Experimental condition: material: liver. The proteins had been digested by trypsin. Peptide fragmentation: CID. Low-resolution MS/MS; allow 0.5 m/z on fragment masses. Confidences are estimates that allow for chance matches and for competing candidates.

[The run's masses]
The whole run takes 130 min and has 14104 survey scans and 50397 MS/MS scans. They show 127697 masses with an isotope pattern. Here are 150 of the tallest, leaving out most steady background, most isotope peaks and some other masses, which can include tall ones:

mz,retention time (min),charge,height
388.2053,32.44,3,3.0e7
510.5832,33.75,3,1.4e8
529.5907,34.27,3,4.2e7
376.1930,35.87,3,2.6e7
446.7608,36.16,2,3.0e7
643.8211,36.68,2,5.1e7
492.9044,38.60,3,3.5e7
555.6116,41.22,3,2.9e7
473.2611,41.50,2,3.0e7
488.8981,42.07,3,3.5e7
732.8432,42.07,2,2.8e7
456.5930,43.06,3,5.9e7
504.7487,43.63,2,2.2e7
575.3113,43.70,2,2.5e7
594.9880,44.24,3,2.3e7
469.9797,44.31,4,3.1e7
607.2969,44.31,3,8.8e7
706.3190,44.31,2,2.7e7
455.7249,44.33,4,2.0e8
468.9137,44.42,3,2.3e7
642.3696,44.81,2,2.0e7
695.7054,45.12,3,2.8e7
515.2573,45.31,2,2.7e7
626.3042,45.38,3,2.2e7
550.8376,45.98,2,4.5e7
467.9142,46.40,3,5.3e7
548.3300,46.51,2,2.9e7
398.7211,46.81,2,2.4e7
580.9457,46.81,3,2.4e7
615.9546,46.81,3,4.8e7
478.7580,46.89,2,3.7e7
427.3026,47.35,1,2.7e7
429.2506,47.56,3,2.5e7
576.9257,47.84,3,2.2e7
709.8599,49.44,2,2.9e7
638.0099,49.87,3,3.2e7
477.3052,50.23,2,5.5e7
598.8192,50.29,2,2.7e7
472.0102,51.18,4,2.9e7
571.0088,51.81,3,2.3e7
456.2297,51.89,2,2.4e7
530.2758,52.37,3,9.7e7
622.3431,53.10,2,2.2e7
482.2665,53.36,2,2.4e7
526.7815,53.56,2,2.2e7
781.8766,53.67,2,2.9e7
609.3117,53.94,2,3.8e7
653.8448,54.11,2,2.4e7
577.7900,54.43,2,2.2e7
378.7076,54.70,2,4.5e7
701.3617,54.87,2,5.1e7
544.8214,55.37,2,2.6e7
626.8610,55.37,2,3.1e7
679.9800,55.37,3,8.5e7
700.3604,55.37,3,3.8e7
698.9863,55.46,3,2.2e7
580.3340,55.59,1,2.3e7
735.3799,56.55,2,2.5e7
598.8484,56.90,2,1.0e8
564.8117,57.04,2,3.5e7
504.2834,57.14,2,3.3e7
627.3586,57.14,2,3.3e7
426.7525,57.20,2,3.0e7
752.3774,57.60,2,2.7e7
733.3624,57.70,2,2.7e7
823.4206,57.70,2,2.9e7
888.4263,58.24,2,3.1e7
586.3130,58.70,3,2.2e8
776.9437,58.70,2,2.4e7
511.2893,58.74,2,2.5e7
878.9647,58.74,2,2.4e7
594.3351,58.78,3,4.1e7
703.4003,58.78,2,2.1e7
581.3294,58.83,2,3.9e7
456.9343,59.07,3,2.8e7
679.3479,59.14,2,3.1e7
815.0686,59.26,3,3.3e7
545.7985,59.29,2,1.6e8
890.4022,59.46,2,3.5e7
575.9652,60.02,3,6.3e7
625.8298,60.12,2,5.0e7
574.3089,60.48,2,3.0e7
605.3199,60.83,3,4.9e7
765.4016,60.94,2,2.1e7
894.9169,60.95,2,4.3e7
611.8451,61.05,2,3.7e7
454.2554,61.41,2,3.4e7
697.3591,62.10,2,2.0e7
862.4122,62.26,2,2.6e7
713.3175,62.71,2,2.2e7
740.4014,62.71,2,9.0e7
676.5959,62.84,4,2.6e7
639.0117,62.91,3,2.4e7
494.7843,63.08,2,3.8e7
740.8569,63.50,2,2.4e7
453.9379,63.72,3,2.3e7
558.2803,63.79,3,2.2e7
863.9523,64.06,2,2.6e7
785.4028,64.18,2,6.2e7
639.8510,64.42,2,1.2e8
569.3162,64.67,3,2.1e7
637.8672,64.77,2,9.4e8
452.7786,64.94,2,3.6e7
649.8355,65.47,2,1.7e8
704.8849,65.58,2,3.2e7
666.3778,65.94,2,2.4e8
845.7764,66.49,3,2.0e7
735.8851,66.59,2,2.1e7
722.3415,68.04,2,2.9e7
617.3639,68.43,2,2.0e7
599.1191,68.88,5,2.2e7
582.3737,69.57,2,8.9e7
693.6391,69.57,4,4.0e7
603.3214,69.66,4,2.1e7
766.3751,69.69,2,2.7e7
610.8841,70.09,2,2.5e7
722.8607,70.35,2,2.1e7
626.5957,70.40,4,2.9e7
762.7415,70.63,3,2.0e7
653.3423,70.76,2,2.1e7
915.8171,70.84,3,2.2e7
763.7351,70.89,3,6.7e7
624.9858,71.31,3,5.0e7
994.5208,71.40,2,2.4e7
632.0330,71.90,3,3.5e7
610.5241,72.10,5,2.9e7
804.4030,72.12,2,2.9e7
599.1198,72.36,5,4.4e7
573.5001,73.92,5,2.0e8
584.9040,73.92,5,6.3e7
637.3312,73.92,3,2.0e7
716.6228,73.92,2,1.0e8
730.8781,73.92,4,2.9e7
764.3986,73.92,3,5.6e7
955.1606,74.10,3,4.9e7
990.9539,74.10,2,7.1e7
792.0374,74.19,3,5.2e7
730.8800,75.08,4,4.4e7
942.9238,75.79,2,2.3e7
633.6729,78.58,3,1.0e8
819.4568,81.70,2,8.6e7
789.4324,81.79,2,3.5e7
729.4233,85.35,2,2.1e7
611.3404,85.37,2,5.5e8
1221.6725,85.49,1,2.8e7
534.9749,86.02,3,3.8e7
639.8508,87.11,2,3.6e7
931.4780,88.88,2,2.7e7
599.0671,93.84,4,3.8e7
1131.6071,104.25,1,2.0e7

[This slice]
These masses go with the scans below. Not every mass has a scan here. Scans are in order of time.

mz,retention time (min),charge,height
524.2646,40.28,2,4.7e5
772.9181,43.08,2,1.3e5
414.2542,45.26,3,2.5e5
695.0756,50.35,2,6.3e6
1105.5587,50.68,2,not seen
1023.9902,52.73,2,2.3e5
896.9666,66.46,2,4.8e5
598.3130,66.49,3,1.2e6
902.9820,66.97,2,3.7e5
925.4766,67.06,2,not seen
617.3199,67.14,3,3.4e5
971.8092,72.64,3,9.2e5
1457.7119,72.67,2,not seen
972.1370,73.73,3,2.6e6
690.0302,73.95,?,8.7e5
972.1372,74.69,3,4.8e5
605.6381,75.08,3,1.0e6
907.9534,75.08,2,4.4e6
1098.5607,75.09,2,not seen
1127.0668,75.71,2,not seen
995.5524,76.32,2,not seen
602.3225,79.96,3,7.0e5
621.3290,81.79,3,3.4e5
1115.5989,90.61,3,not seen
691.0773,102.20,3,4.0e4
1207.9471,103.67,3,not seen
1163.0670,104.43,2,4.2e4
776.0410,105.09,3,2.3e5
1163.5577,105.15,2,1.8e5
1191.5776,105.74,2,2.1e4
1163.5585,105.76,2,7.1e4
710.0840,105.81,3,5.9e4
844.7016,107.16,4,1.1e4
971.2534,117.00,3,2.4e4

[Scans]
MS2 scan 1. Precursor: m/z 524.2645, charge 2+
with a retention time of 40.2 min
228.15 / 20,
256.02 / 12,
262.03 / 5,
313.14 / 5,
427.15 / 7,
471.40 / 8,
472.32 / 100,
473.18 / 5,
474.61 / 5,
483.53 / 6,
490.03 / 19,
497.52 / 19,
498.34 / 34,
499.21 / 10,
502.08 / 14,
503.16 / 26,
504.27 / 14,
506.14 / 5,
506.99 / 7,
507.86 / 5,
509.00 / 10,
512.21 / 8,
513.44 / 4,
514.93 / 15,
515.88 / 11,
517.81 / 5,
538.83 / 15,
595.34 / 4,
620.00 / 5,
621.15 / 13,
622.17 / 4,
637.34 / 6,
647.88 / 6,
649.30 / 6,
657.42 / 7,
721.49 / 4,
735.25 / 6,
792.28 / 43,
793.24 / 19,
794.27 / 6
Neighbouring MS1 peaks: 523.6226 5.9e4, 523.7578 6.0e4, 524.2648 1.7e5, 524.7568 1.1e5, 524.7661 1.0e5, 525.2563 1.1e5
What each peak is: [(262.03, "y2 +SR"), (621.15, "y5 +PFD"), (735.25, "y6 +N"), (792.28, "y7 +G"), (256.02, "b2 +(cam)-VV"), (313.14, "b3 +G"), (427.15, "b4 +N"), (228.15, "a2"), (622.17, "y5 iso1"), (793.24, "y7 iso1")]
Peptide: (cam)-VVGNPFDSR
P(correct): 0.60
Lower-ranked matches: none of these [0.40]

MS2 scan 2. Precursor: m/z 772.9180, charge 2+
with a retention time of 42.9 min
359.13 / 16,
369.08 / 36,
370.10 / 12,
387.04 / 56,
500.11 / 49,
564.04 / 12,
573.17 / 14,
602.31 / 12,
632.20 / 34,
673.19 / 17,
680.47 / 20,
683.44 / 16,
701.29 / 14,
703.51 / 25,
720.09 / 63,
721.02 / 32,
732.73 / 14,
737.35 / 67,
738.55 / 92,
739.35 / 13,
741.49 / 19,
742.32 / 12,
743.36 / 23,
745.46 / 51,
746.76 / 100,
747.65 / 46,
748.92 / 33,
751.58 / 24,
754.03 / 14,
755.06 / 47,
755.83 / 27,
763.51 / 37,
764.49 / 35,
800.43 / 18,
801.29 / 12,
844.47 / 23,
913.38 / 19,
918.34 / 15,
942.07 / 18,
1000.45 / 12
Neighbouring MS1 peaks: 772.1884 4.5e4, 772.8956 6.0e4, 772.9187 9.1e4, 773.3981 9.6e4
What each peak is: none made
Peptide: unidentified

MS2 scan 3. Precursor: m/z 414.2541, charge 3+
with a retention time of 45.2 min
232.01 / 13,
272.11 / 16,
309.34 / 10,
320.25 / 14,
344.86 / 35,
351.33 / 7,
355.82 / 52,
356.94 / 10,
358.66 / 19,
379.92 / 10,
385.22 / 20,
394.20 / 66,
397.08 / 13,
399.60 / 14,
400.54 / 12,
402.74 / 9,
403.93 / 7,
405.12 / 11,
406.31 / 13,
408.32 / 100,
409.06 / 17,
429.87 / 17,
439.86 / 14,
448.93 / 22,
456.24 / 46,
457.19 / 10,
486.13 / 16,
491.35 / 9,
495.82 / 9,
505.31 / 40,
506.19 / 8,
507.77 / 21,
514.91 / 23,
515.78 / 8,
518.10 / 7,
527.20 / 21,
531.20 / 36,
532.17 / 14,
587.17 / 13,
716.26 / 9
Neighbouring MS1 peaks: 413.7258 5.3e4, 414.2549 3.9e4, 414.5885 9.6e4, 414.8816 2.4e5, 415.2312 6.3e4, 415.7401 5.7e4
What each peak is: [(232.01, "y2 +GR"), (344.86, "y3 +L"), (531.20, "y5 +SV"), (351.33, "y7 2+ +VA"), (320.25, "b6 2+"), (355.82, "b7 2+ +A"), (448.93, "b9 2+ +SV"), (505.31, "b10 2+ +L"), (439.86, "b9-H2O 2+"), (532.17, "y5 iso1")]
Peptide: GRVINVASVLGR
P(correct): 0.98
Lower-ranked matches: none found

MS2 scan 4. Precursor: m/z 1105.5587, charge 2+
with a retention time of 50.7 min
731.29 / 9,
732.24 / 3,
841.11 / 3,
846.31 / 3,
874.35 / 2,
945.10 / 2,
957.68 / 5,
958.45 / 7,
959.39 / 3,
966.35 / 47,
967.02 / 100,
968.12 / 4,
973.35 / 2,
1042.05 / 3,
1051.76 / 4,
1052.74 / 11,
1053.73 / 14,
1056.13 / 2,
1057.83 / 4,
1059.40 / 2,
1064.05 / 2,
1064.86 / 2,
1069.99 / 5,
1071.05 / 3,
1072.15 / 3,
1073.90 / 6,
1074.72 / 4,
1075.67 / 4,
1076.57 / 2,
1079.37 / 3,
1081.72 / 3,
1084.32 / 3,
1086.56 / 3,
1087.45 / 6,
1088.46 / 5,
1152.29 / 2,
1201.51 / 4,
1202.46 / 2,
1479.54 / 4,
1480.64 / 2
What each peak is: [(731.29, "y6"), (846.31, "y7 +D"), (966.35, "y16 2+"), (1152.29, "b9"), (1479.54, "b12 +VLD"), (732.24, "y6 iso1"), (1480.64, "b12 iso1")]
Peptide: YDPYTQRVEVLDNTQQLK
P(correct): 0.90
Lower-ranked matches: none found

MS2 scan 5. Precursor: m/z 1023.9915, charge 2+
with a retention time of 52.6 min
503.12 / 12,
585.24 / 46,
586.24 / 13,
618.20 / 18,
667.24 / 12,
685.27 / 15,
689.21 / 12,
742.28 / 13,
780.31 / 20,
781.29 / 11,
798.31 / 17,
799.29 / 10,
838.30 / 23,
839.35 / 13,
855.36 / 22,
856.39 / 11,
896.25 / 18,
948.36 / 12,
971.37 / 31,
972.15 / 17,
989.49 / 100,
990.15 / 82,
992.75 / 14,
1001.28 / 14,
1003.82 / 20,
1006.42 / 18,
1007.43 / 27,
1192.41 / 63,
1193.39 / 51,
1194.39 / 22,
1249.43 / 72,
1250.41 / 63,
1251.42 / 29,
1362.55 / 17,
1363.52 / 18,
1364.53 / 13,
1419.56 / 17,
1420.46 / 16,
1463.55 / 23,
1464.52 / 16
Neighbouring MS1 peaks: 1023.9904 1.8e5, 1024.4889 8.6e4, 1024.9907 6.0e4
What each peak is: [(503.12, "y5"), (618.20, "y6 +D"), (689.21, "y7 +A"), (1192.41, "y11"), (1362.55, "y13 +GL"), (685.27, "b7"), (742.28, "b8 +G"), (855.36, "b9 +L"), (667.24, "b7-H2O"), (856.39, "b9 iso1"), (1193.39, "y11 iso1"), (1363.52, "y13 iso1")]
Peptide: (cam)-SLGVAAEGLPDQYADGEAAR
P(correct): 0.15
Lower-ranked matches: SLGVAAEGLPD(cam)QYADGEAAR [0.10]; none of these [0.75]

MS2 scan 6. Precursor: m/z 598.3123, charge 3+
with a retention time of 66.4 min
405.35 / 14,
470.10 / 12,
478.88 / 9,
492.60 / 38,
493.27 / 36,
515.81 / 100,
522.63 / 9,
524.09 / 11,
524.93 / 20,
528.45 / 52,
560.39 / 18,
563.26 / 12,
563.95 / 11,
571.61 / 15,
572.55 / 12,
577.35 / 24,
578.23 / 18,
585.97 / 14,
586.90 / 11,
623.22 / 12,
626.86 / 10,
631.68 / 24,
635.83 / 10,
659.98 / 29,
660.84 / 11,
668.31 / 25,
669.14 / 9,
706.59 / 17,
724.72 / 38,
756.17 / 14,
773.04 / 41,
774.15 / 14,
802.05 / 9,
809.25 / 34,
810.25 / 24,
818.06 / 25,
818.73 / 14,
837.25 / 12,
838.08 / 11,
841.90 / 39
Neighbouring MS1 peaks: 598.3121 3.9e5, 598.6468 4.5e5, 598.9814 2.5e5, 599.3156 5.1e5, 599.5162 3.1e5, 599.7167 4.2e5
What each peak is: [(524.09, "y4"), (623.22, "y5 +V"), (809.25, "y6 +W"), (492.60, "b9 2+"), (585.97, "b10 2+ +W")]
Peptide: RIEGLDSNVWVEFTK
P(correct): 0.90
Lower-ranked matches: none found

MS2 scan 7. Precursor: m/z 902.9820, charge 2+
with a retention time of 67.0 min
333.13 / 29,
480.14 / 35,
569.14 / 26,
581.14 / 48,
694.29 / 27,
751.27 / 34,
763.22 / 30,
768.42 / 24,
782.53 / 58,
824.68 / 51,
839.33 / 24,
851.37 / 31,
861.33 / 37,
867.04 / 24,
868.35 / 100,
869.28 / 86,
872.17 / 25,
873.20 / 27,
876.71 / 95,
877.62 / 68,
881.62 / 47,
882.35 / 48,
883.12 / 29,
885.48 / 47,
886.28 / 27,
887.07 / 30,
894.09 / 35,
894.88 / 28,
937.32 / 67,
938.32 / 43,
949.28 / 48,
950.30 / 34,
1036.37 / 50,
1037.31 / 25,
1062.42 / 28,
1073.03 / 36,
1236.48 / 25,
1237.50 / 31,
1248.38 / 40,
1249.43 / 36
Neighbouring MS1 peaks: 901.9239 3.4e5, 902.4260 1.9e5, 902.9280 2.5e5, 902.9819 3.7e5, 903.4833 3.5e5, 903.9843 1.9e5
What each peak is: [(333.13, "y3 +SAR"), (480.14, "y4 +F"), (581.14, "y5 +T"), (694.29, "y6 +L"), (937.32, "y8 +NE"), (1036.37, "y9 +V"), (1236.48, "y11 +SL"), (768.42, "y14 2+ +GNQ"), (569.14, "b5"), (868.35, "b8 +SLV"), (751.27, "b7-H2O"), (851.37, "b8-NH3"), (894.09, "prec-H2O 2+"), (938.32, "y8 iso1"), (1037.31, "y9 iso1")]
Peptide: (cam)-VIGNQSLVNELTFSAR
P(correct): 0.85
Lower-ranked matches: none of these [0.15]

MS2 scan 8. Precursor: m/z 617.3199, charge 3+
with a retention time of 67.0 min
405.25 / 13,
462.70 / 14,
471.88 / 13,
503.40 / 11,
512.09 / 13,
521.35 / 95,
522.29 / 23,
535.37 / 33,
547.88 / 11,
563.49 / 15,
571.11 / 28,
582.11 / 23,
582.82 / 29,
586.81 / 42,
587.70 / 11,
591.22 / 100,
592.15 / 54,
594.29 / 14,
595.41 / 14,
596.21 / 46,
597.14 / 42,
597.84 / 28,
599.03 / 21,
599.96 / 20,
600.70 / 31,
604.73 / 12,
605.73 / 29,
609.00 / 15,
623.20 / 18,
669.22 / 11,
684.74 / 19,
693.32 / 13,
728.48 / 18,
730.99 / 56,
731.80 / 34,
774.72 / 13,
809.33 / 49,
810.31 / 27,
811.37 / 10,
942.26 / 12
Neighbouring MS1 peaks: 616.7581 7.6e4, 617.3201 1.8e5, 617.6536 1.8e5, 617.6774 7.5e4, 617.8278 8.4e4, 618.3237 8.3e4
What each peak is: [(623.20, "y5"), (809.33, "y6 +W"), (669.22, "y11 2+"), (471.88, "b8 2+"), (521.35, "b9 2+ +V"), (728.48, "b12 2+ +WVE"), (810.31, "y6 iso1")]
Peptide: (cam)-RIEGLDSNVWVEFTK
P(correct): 0.35
Lower-ranked matches: none of these [0.65]

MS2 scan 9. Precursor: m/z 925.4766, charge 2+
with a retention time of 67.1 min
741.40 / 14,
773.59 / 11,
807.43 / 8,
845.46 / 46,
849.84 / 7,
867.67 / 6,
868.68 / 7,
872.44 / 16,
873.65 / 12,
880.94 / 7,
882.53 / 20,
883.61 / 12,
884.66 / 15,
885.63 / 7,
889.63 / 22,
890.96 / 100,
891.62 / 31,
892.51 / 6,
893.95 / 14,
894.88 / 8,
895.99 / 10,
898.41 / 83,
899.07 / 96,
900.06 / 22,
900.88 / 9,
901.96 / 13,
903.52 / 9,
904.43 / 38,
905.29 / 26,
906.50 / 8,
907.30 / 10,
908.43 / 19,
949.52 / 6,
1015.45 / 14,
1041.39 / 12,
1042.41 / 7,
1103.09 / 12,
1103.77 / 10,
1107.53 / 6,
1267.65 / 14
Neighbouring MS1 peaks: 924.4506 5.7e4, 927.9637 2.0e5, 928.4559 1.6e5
What each peak is: [(908.43, "y7"), (741.40, "b6"), (1041.39, "b9 +SNV"), (1042.41, "b9 iso1")]
Peptide: (cam)-RIEGLDSNVWVEFTK
P(correct): 0.20
Lower-ranked matches: RIEGLD(cam)SNVWVEFTK [0.10]; RIE(cam)GLDSNVWVEFTK [0.05]; none of these [0.65]

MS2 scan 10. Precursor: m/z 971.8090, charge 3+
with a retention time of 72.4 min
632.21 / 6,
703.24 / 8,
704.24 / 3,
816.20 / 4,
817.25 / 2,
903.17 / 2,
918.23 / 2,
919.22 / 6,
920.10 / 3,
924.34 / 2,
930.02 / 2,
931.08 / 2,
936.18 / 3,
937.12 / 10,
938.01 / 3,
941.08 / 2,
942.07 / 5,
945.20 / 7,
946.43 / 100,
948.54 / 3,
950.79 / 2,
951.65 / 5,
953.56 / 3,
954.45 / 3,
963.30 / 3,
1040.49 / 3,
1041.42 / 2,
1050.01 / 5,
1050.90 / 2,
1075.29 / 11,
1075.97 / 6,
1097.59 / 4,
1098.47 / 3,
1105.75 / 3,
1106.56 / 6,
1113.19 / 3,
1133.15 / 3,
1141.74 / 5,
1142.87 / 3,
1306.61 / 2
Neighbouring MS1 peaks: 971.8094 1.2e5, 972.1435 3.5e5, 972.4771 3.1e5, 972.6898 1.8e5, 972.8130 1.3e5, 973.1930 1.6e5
What each peak is: [(632.21, "y5"), (703.24, "y6 +A"), (816.20, "y7 +I"), (963.30, "y8 +F"), (919.22, "b17 2+"), (946.43, "y8-NH3"), (937.12, "y17-NH3 2+"), (704.24, "y6 iso1"), (817.25, "y7 iso1")]
Peptide: DLEEETGLHTGWIQNGGLFIASNQQR
P(correct): 0.90
Lower-ranked matches: none found

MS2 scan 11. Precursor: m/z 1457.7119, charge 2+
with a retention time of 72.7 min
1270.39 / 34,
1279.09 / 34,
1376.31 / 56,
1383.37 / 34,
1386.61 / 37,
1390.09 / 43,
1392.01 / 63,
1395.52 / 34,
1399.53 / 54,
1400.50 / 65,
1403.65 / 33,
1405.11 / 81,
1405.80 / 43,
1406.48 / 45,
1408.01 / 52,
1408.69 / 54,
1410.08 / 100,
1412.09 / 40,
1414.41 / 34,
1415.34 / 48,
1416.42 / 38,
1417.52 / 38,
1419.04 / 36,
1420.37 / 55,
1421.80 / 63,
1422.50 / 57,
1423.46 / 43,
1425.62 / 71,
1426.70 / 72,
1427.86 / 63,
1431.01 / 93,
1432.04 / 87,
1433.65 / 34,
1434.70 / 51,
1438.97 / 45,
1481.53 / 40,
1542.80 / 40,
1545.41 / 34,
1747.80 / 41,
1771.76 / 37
What each peak is: none made
Peptide: DLEEETGLHTGWIQNGGLFIASNQQR at M+1
P(correct): 0.40
Lower-ranked matches: none of these [0.60]

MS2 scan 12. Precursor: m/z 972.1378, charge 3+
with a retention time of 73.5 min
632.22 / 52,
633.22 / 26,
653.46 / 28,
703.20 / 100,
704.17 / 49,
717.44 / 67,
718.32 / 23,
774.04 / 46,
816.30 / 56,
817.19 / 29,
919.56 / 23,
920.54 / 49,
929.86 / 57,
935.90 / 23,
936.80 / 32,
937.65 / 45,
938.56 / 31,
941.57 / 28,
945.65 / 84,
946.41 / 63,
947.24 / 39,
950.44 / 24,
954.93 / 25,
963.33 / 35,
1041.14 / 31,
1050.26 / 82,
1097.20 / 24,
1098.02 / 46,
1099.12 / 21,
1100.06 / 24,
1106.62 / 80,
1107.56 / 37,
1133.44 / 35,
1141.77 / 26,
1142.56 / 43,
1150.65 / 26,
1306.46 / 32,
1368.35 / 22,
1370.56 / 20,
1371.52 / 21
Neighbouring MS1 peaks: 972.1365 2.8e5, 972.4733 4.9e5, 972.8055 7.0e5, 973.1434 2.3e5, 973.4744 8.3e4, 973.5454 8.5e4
Against scan 10, this peptide measures about 0.99 Da heavier. Recurring here: scan 10's y5, y6, y7 and y8.
What each peak is: [(632.22, "y5"), (703.20, "y6 +A"), (816.30, "y7 +I"), (963.33, "y8 +F"), (1133.44, "y10 +GL"), (653.46, "y12 2+ +N(deam)G"), (717.44, "y13 2+ +Q"), (945.65, "y17 2+"), (1100.06, "y20 2+ +GLH"), (1368.35, "b12"), (1050.26, "b19 2+"), (1106.62, "b20 2+ +I"), (1306.46, "b24 2+"), (1370.56, "b25 2+ +Q"), (774.04, "y14 2+ or b7"), (633.22, "y5 iso1"), (704.17, "y6 iso1"), (817.19, "y7 iso1")]
Peptide: DLEEETGLHTGWIQN(deam)GGLFIASNQQR
P(correct): 0.65
Lower-ranked matches: none of these [0.35]

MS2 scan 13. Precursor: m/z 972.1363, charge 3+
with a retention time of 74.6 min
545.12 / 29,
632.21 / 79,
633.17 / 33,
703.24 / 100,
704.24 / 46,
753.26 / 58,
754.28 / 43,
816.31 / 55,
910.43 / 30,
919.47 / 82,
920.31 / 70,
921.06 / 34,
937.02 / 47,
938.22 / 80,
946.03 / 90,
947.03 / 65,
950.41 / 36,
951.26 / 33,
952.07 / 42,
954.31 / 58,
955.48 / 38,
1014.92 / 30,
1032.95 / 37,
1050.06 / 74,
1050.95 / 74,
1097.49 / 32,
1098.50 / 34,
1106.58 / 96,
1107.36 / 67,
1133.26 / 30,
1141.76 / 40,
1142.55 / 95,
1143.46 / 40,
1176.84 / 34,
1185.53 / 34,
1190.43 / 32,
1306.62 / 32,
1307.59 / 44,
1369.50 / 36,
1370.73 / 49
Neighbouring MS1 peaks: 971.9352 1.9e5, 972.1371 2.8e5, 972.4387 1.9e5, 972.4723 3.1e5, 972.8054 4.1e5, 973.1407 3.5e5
Against scan 10, the neutral mass is about 0.98 Da heavier. Recurring here: scan 10's y5, y6 and y7.
What each peak is: [(545.12, "y4"), (632.21, "y5 +S"), (703.24, "y6 +A"), (816.31, "y7 +I"), (1190.43, "y11"), (946.03, "y17 2+"), (1014.92, "y18 2+ +H"), (1050.06, "b19 2+"), (1106.58, "b20 2+ +I"), (1185.53, "b22 2+ +AS"), (1306.62, "b24 2+ +NQ"), (1370.73, "b25 2+ +Q"), (910.43, "b17-H2O 2+"), (633.17, "y5 iso1"), (704.24, "y6 iso1")]
Peptide: DLEEETGLHTGWIQN(deam)GGLFIASNQQR
P(correct): 0.80
Lower-ranked matches: DLEEETGLHTGWIQ(deam)NGGLFIASNQQR [0.10]

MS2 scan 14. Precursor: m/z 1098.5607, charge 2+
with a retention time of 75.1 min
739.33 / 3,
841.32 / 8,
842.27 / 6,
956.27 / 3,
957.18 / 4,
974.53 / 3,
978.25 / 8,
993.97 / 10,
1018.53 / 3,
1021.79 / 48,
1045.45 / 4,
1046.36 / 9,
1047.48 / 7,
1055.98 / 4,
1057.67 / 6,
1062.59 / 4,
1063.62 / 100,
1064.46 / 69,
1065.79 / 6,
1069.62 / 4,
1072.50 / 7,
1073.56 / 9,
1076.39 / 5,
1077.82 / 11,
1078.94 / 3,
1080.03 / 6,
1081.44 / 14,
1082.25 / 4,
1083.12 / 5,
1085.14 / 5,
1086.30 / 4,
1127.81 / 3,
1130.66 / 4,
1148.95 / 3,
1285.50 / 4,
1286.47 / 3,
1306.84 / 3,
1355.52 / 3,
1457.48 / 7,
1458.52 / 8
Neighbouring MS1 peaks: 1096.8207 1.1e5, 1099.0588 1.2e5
What each peak is: [(841.32, "y7"), (956.27, "y8 +D"), (1285.50, "y11 +TVE"), (1457.48, "y13 +GD"), (739.33, "b7"), (1355.52, "b13"), (1286.47, "y11 iso1"), (1458.52, "y13 iso1")]
Peptide: QILVGDIGDTVEDPYTSFVK
P(correct): 0.90
Lower-ranked matches: none found

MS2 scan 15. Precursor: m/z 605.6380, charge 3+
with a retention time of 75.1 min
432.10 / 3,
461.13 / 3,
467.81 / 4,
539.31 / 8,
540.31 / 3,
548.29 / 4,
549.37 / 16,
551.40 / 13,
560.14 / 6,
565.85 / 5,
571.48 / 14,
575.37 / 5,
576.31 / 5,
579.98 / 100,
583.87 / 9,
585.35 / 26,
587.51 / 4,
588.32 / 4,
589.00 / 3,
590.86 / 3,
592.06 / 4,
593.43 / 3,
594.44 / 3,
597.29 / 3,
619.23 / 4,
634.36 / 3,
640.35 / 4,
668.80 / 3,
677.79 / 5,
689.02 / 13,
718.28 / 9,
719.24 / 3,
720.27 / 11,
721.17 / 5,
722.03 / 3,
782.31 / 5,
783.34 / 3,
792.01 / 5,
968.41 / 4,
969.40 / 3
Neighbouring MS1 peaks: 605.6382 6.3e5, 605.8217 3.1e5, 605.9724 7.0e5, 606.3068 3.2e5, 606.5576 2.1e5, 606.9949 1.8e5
What each peak is: [(560.14, "y6"), (720.27, "y7 +C(cam)"), (467.81, "y9 2+ +TL"), (549.37, "y10 2+ +Y"), (634.36, "y12 2+ +GL"), (677.79, "y13 2+ +S"), (461.13, "b4"), (718.28, "b7 +SGL"), (719.24, "b7 iso1"), (721.17, "y7 iso1")]
Peptide: VDFVSGLYTLC(cam)GAGDIK
P(correct): 0.90
Lower-ranked matches: none found

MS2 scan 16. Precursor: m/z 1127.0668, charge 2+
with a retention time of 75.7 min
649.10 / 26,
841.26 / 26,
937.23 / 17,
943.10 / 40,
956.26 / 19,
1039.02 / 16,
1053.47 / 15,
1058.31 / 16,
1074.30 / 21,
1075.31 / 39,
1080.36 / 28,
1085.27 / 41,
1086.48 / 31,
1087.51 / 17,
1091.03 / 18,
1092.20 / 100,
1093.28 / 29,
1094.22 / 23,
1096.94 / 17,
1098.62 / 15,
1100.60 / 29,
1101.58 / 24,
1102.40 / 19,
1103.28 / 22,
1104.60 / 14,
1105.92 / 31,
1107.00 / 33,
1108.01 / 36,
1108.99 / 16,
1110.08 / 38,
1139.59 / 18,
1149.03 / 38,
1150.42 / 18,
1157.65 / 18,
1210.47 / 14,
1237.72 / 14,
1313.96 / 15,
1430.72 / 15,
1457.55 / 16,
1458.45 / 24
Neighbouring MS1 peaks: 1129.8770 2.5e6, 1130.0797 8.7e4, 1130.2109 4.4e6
What each peak is: [(841.26, "y7"), (956.26, "y8 +D"), (1085.27, "y9 +E"), (1457.55, "y13"), (1150.42, "b11-H2O")]
Peptide: (cam)-QILVGDIGDTVEDPYTSFVK
P(correct): 0.35
Lower-ranked matches: none of these [0.65]

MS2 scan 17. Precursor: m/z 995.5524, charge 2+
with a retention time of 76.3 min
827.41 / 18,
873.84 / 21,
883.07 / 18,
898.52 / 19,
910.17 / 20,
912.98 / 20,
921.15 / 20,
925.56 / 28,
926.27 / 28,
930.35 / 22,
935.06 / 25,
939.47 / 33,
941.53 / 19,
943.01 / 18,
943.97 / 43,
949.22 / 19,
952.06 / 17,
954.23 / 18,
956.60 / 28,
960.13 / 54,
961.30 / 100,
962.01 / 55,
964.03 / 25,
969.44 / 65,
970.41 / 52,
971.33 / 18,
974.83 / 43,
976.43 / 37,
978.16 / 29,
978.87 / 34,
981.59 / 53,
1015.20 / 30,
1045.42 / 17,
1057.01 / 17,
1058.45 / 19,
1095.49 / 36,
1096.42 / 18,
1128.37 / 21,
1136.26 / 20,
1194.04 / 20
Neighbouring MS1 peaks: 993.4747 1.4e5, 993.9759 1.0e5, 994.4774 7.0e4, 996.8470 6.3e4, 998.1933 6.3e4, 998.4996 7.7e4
What each peak is: [(898.52, "y16 2+")]
Peptide: (cam)-HILLAVANDEELNQLLK
P(correct): 0.20
Lower-ranked matches: VPEGVAGAPNEAALLALIER [0.10]; H(cam)ILLAVANDEELNQLLK [0.05]; none of these [0.65]

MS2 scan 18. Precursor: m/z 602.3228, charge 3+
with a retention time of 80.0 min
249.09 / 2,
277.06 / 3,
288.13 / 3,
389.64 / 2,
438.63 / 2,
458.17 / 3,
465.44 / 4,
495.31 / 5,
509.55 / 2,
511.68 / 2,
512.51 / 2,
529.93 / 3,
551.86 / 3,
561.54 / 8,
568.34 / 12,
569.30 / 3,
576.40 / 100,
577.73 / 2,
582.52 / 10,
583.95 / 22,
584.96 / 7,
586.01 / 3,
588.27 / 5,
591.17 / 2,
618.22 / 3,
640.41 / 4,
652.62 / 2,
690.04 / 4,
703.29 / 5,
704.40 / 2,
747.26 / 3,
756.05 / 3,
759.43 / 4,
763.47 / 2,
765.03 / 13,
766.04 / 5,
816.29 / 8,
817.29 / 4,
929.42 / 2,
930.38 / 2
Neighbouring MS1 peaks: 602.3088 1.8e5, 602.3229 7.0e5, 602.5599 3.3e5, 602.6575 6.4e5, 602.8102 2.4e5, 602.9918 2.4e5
What each peak is: [(288.13, "y2 +LR"), (458.17, "y4 +GL"), (618.22, "y5 +C(cam)"), (747.26, "y6 +E"), (495.31, "y8 2+ +LE"), (551.86, "y9 2+ +L"), (765.03, "y13 2+"), (277.06, "b2 +YL"), (703.29, "b6"), (929.42, "b8 +LL"), (759.43, "b13 2+"), (249.09, "a2"), (816.29, "b7 or b14 2+"), (704.40, "b6 iso1")]
Peptide: YLPDTLLLEEC(cam)GLLR
P(correct): 0.99
Lower-ranked matches: none found

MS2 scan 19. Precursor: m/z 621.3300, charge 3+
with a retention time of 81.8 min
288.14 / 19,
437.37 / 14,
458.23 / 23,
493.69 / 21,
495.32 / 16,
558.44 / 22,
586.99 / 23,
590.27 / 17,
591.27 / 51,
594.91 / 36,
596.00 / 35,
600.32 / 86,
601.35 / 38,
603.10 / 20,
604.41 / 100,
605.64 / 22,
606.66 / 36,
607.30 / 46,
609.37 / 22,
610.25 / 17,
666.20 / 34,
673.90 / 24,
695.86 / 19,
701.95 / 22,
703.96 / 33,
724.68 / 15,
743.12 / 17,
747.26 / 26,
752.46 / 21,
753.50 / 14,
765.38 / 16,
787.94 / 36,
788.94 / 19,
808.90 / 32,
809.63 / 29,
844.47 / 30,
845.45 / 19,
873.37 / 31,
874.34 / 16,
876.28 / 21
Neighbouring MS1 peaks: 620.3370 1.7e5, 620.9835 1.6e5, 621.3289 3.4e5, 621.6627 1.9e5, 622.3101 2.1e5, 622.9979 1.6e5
What each peak is: [(288.14, "y2 +LR"), (458.23, "y4 +GL"), (747.26, "y6 +EC(cam)"), (876.28, "y7 +E"), (495.32, "y8 2+ +L"), (765.38, "y13 2+"), (873.37, "b7"), (437.37, "b7 2+"), (493.69, "b8 2+ +L"), (558.44, "b9 2+ +E"), (787.94, "b13 2+"), (844.47, "b14 2+ +L"), (600.32, "y5-H2O"), (601.35, "y5-H2O iso1"), (874.34, "b7 iso1")]
Peptide: (cam)-YLPDTLLLEEC(cam)GLLR
P(correct): 0.30
Lower-ranked matches: none of these [0.70]

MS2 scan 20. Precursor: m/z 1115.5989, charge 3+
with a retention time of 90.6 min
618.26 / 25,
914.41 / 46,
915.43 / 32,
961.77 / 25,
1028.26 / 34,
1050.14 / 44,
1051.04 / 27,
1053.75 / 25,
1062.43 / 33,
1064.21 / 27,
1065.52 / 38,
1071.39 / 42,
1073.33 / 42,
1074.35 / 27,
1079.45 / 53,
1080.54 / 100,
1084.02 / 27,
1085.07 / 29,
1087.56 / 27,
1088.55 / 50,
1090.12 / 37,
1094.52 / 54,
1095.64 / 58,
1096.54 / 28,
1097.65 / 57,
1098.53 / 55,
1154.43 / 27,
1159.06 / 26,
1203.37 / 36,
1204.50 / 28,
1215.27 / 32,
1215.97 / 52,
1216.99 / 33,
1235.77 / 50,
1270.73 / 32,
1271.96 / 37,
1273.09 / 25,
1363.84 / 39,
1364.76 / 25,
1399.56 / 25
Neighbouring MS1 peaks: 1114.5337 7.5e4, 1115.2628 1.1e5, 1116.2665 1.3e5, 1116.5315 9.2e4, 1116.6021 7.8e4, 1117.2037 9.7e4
What each peak is: none made
Peptide: no peptide assigned

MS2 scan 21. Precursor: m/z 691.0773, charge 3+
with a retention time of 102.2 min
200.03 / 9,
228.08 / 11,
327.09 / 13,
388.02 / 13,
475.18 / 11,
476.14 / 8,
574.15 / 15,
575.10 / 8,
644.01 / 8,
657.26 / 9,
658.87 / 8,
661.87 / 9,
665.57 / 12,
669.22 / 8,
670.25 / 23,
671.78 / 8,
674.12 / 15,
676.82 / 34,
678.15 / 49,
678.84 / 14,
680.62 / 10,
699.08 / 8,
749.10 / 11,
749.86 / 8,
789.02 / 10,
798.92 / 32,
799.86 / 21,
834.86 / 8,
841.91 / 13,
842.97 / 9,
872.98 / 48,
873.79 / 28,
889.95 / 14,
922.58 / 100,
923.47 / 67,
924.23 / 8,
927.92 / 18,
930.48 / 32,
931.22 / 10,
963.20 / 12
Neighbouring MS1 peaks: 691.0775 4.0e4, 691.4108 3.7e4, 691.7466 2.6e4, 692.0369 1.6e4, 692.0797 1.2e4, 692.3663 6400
What each peak is: [(388.02, "y4"), (475.18, "y5 +S"), (574.15, "y6 +V"), (872.98, "y18 2+"), (922.58, "y19 2+ +V"), (228.08, "b2 +NI"), (327.09, "b3 +V"), (657.26, "b13 2+"), (798.92, "b16 2+ +ALV"), (927.92, "b19 2+ +SLG"), (963.20, "b20 2+ +A"), (669.22, "y7-H2O"), (889.95, "b18-H2O 2+"), (200.03, "a2 or y2-H2O")]
Peptide: NIVFSPLSISAALALVSLGAK
P(correct): 0.90
Lower-ranked matches: none found

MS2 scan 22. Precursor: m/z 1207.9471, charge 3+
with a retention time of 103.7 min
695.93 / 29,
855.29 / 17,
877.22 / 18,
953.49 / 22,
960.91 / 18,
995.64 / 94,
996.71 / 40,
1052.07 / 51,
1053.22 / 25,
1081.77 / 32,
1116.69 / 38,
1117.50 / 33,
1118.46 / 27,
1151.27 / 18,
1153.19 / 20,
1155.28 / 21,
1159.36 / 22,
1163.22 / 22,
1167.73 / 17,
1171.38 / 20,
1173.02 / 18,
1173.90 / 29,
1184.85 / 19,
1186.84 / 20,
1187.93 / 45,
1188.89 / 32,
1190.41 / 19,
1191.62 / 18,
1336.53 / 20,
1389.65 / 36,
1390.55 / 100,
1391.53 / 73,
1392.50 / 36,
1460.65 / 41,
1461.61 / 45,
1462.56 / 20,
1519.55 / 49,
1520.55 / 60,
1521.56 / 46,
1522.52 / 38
What each peak is: [(855.29, "y7"), (1390.55, "y11"), (1519.55, "y12 +E"), (1081.77, "y18 2+"), (1173.90, "y20 2+ +LA"), (1151.27, "y30 3+"), (1163.22, "b10"), (1389.65, "b12 +LL"), (1460.65, "b13 +A"), (995.64, "b18 2+"), (1052.07, "b19 2+ +I"), (1116.69, "b20 2+ +E"), (1391.53, "y11 iso1"), (1461.61, "b13 iso1")]
Peptide: (cam)-LDAAIENIEHLLASENQAIEPQYFGLSYLFR
P(correct): 0.15
Lower-ranked matches: LDAAIENIEH(cam)LLASENQAIEPQYFGLSYLFR [0.10]; none of these [0.75]

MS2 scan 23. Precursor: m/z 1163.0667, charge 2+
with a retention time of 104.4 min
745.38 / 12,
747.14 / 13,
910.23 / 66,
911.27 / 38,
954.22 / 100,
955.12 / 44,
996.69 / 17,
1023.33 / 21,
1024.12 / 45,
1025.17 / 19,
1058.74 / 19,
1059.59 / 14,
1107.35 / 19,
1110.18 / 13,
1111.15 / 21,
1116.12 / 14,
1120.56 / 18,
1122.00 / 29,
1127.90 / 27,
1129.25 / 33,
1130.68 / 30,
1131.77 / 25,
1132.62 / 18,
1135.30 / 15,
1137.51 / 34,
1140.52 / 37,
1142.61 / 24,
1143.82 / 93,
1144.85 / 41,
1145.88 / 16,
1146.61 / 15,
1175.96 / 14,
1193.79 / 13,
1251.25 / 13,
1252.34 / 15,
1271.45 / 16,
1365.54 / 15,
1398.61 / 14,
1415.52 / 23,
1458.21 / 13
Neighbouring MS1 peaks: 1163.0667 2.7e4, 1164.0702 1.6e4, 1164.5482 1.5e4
What each peak is: [(747.14, "y7"), (910.23, "y8 +Y"), (1023.33, "y9 +I"), (1251.25, "y11 +DL"), (1415.52, "b13"), (911.27, "y8 iso1")]
Peptide: SGTTWVSEILDLIYNNGDAEK
P(correct): 0.60
Lower-ranked matches: none of these [0.40]

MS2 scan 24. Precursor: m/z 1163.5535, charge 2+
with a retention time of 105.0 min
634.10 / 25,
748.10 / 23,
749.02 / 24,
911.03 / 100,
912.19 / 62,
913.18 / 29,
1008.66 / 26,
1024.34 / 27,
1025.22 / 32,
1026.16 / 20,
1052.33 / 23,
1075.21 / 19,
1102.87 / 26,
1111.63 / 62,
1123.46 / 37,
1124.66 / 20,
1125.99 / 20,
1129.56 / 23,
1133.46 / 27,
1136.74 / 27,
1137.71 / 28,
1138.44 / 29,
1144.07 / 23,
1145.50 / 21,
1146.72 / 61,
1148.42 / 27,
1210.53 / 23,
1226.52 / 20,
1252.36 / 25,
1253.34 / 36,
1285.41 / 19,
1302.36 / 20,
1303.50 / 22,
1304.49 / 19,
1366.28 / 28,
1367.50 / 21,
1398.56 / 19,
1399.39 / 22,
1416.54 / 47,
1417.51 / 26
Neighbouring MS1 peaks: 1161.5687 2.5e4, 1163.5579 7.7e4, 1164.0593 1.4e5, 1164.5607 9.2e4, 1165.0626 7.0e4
What each peak is: none made
Peptide: unassigned

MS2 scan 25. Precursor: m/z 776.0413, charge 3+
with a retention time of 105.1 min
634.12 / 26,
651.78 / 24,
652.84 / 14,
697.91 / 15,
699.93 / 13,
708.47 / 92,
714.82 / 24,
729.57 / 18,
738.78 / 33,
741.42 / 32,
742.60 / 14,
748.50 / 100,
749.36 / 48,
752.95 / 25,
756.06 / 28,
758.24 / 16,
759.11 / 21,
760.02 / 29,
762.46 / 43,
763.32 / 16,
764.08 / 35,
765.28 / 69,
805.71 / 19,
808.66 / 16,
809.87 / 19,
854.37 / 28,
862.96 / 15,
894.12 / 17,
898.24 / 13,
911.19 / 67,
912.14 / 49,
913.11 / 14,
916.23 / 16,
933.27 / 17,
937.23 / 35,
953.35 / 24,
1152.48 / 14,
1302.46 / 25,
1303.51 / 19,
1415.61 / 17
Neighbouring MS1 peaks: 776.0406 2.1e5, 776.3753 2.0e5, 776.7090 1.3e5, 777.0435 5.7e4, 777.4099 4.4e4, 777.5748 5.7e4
What each peak is: [(634.12, "y6"), (911.19, "y8 +YN"), (1302.46, "b12"), (651.78, "b12 2+"), (1415.61, "b13 +I"), (708.47, "b13 2+"), (894.12, "y8-NH3"), (933.27, "b17 2+ or a9"), (912.14, "y8 iso1"), (1303.51, "b12 iso1")]
Peptide: SGTTWVSEILDLIYNN(deam)GDAEK
P(correct): 0.50
Lower-ranked matches: none of these [0.50]

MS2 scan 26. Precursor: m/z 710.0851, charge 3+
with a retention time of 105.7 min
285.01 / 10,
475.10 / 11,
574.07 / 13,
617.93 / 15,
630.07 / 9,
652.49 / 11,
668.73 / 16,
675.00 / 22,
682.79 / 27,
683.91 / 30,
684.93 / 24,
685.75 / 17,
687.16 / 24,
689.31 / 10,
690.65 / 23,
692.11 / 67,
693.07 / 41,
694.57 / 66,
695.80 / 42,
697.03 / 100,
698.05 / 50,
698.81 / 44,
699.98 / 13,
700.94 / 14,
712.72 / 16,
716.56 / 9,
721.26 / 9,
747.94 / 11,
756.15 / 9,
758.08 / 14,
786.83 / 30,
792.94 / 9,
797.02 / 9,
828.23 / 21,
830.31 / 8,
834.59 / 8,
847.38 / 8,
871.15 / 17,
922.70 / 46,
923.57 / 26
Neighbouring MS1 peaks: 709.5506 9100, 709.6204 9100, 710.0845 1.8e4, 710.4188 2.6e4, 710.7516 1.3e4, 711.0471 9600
What each peak is: [(475.10, "y5"), (574.07, "y6 +V"), (687.16, "y7 +L"), (758.08, "y8 +A"), (756.15, "y16 2+"), (922.70, "y19 2+ +VFS"), (285.01, "b2 +(cam)-NI"), (617.93, "b5 +VFS"), (828.23, "b7 +PL"), (721.26, "b14 2+"), (697.03, "b6-H2O"), (871.15, "y9 or b17 2+"), (698.05, "b6-H2O iso1")]
Peptide: (cam)-NIVFSPLSISAALALVSLGAK
P(correct): 0.40
Lower-ranked matches: none of these [0.60]

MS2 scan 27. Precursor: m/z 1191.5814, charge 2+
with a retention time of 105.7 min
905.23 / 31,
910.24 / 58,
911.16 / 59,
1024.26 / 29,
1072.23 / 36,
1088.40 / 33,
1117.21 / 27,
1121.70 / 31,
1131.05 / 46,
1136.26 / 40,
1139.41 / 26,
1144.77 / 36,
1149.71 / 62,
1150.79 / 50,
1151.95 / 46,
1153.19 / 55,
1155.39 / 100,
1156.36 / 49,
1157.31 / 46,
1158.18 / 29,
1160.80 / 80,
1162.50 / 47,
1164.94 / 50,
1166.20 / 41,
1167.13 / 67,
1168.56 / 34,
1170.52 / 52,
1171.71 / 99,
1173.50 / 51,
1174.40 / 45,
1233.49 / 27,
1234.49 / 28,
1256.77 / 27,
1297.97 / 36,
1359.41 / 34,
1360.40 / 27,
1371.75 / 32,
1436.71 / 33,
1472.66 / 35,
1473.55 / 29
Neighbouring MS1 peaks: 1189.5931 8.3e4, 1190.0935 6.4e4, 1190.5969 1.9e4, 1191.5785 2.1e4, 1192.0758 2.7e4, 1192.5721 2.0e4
What each peak is: none made
Peptide: unassigned

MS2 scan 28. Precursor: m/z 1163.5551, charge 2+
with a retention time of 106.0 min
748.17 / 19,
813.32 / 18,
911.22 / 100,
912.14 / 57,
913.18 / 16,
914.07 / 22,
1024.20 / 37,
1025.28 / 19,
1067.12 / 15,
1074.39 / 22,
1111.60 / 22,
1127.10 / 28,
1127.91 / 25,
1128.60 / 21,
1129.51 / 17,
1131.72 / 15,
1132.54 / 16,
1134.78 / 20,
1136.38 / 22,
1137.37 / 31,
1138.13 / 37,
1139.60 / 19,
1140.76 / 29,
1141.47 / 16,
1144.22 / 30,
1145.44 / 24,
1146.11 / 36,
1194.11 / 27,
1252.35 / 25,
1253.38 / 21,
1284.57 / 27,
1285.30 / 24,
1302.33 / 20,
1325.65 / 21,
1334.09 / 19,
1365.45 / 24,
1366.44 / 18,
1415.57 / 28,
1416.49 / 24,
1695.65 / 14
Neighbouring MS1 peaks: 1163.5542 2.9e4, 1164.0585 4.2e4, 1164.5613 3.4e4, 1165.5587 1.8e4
What each peak is: [(748.17, "y7"), (911.22, "y8 +Y"), (1024.20, "y9 +I"), (1137.37, "y10 +L"), (1252.35, "y11 +D"), (1365.45, "y12 +L"), (1074.39, "b10"), (1415.57, "b13 +DLI"), (1284.57, "b12-H2O"), (912.14, "y8 iso1"), (1025.28, "y9 iso1"), (1253.38, "y11 iso1"), (1366.44, "y12 iso1"), (1416.49, "b13 iso1")]
Peptide: SGTTWVSEILDLIYNN(deam)GDAEK
P(correct): 0.50
Lower-ranked matches: SGTTWVSEILDLIYN(deam)NGDAEK [0.10]; none of these [0.40]

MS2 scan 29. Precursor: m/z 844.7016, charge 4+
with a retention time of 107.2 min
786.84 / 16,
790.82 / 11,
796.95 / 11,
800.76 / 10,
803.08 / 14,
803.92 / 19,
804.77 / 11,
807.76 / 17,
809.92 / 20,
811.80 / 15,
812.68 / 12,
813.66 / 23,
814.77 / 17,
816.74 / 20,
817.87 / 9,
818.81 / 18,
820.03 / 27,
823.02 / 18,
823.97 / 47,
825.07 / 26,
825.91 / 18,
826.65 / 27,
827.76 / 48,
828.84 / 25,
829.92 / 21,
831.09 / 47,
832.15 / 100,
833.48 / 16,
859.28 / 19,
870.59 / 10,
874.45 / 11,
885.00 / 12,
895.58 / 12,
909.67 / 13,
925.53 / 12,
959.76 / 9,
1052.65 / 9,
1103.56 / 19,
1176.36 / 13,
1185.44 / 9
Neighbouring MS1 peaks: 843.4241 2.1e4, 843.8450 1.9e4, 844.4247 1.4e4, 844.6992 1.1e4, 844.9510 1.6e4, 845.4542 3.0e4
What each peak is: none made
Peptide: unidentified

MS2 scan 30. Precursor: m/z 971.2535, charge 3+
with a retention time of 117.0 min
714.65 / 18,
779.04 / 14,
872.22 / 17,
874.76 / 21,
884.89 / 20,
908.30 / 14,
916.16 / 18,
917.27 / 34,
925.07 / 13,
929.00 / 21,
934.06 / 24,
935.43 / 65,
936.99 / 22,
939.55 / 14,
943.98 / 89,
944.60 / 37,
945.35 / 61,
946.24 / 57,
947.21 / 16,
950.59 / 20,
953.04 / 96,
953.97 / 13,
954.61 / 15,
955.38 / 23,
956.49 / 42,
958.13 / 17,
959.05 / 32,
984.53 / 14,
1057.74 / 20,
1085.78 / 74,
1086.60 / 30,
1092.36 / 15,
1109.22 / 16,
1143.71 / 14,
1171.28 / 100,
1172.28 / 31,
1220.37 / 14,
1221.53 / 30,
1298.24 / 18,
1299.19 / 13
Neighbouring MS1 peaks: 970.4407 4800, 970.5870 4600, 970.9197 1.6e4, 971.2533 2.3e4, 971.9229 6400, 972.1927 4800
What each peak is: [(872.22, "y16 2+"), (1085.78, "y21 2+"), (1220.37, "y24 2+ +VGL"), (1298.24, "y26 2+ +GV"), (950.59, "b11-NH3"), (939.55, "a11")]
Peptide: SNLGVVGLGGLISSLAGLLTVVYPQLKLK at M+2
P(correct): 0.50
Lower-ranked matches: SNLGVVGLGGLISSLAGLLTVVYPQ(deam)LKLK at M+1 [0.05]; none of these [0.45]

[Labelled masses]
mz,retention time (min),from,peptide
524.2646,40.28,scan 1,(cam)-VVGNPFDSR (uncertain)
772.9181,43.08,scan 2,no label
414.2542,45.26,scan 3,GRVINVASVLGR
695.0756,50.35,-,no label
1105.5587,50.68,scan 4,YDPYTQRVEVLDNTQQLK
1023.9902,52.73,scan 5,(cam)-SLGVAAEGLPDQYADGEAAR (only a guess)
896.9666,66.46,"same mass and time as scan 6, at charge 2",RIEGLDSNVWVEFTK
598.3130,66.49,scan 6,RIEGLDSNVWVEFTK
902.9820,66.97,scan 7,(cam)-VIGNQSLVNELTFSAR
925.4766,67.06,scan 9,(cam)-RIEGLDSNVWVEFTK (only a guess)
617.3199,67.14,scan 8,(cam)-RIEGLDSNVWVEFTK (only a guess)
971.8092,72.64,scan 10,DLEEETGLHTGWIQNGGLFIASNQQR
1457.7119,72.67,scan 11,DLEEETGLHTGWIQNGGLFIASNQQR at M+1 (only a guess)
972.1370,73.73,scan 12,DLEEETGLHTGWIQN(deam)GGLFIASNQQR (uncertain)
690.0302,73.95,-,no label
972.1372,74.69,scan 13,DLEEETGLHTGWIQN(deam)GGLFIASNQQR (site uncertain)
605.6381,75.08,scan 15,VDFVSGLYTLC(cam)GAGDIK
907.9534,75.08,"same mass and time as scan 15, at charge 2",VDFVSGLYTLC(cam)GAGDIK
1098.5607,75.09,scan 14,QILVGDIGDTVEDPYTSFVK
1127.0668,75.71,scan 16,(cam)-QILVGDIGDTVEDPYTSFVK (only a guess)
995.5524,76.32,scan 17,(cam)-HILLAVANDEELNQLLK (only a guess)
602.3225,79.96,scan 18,YLPDTLLLEEC(cam)GLLR
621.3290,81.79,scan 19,(cam)-YLPDTLLLEEC(cam)GLLR (only a guess)
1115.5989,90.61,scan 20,no label
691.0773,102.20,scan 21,NIVFSPLSISAALALVSLGAK
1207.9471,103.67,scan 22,(cam)-LDAAIENIEHLLASENQAIEPQYFGLSYLFR (only a guess)
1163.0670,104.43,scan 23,SGTTWVSEILDLIYNNGDAEK (uncertain)
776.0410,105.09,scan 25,SGTTWVSEILDLIYNN(deam)GDAEK (uncertain)
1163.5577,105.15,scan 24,no label
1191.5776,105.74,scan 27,no label
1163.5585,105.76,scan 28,SGTTWVSEILDLIYNN(deam)GDAEK (only a guess)
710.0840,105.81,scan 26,(cam)-NIVFSPLSISAALALVSLGAK (only a guess)
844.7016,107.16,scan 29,no label
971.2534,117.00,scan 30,SNLGVVGLGGLISSLAGLLTVVYPQLKLK at M+2 (uncertain)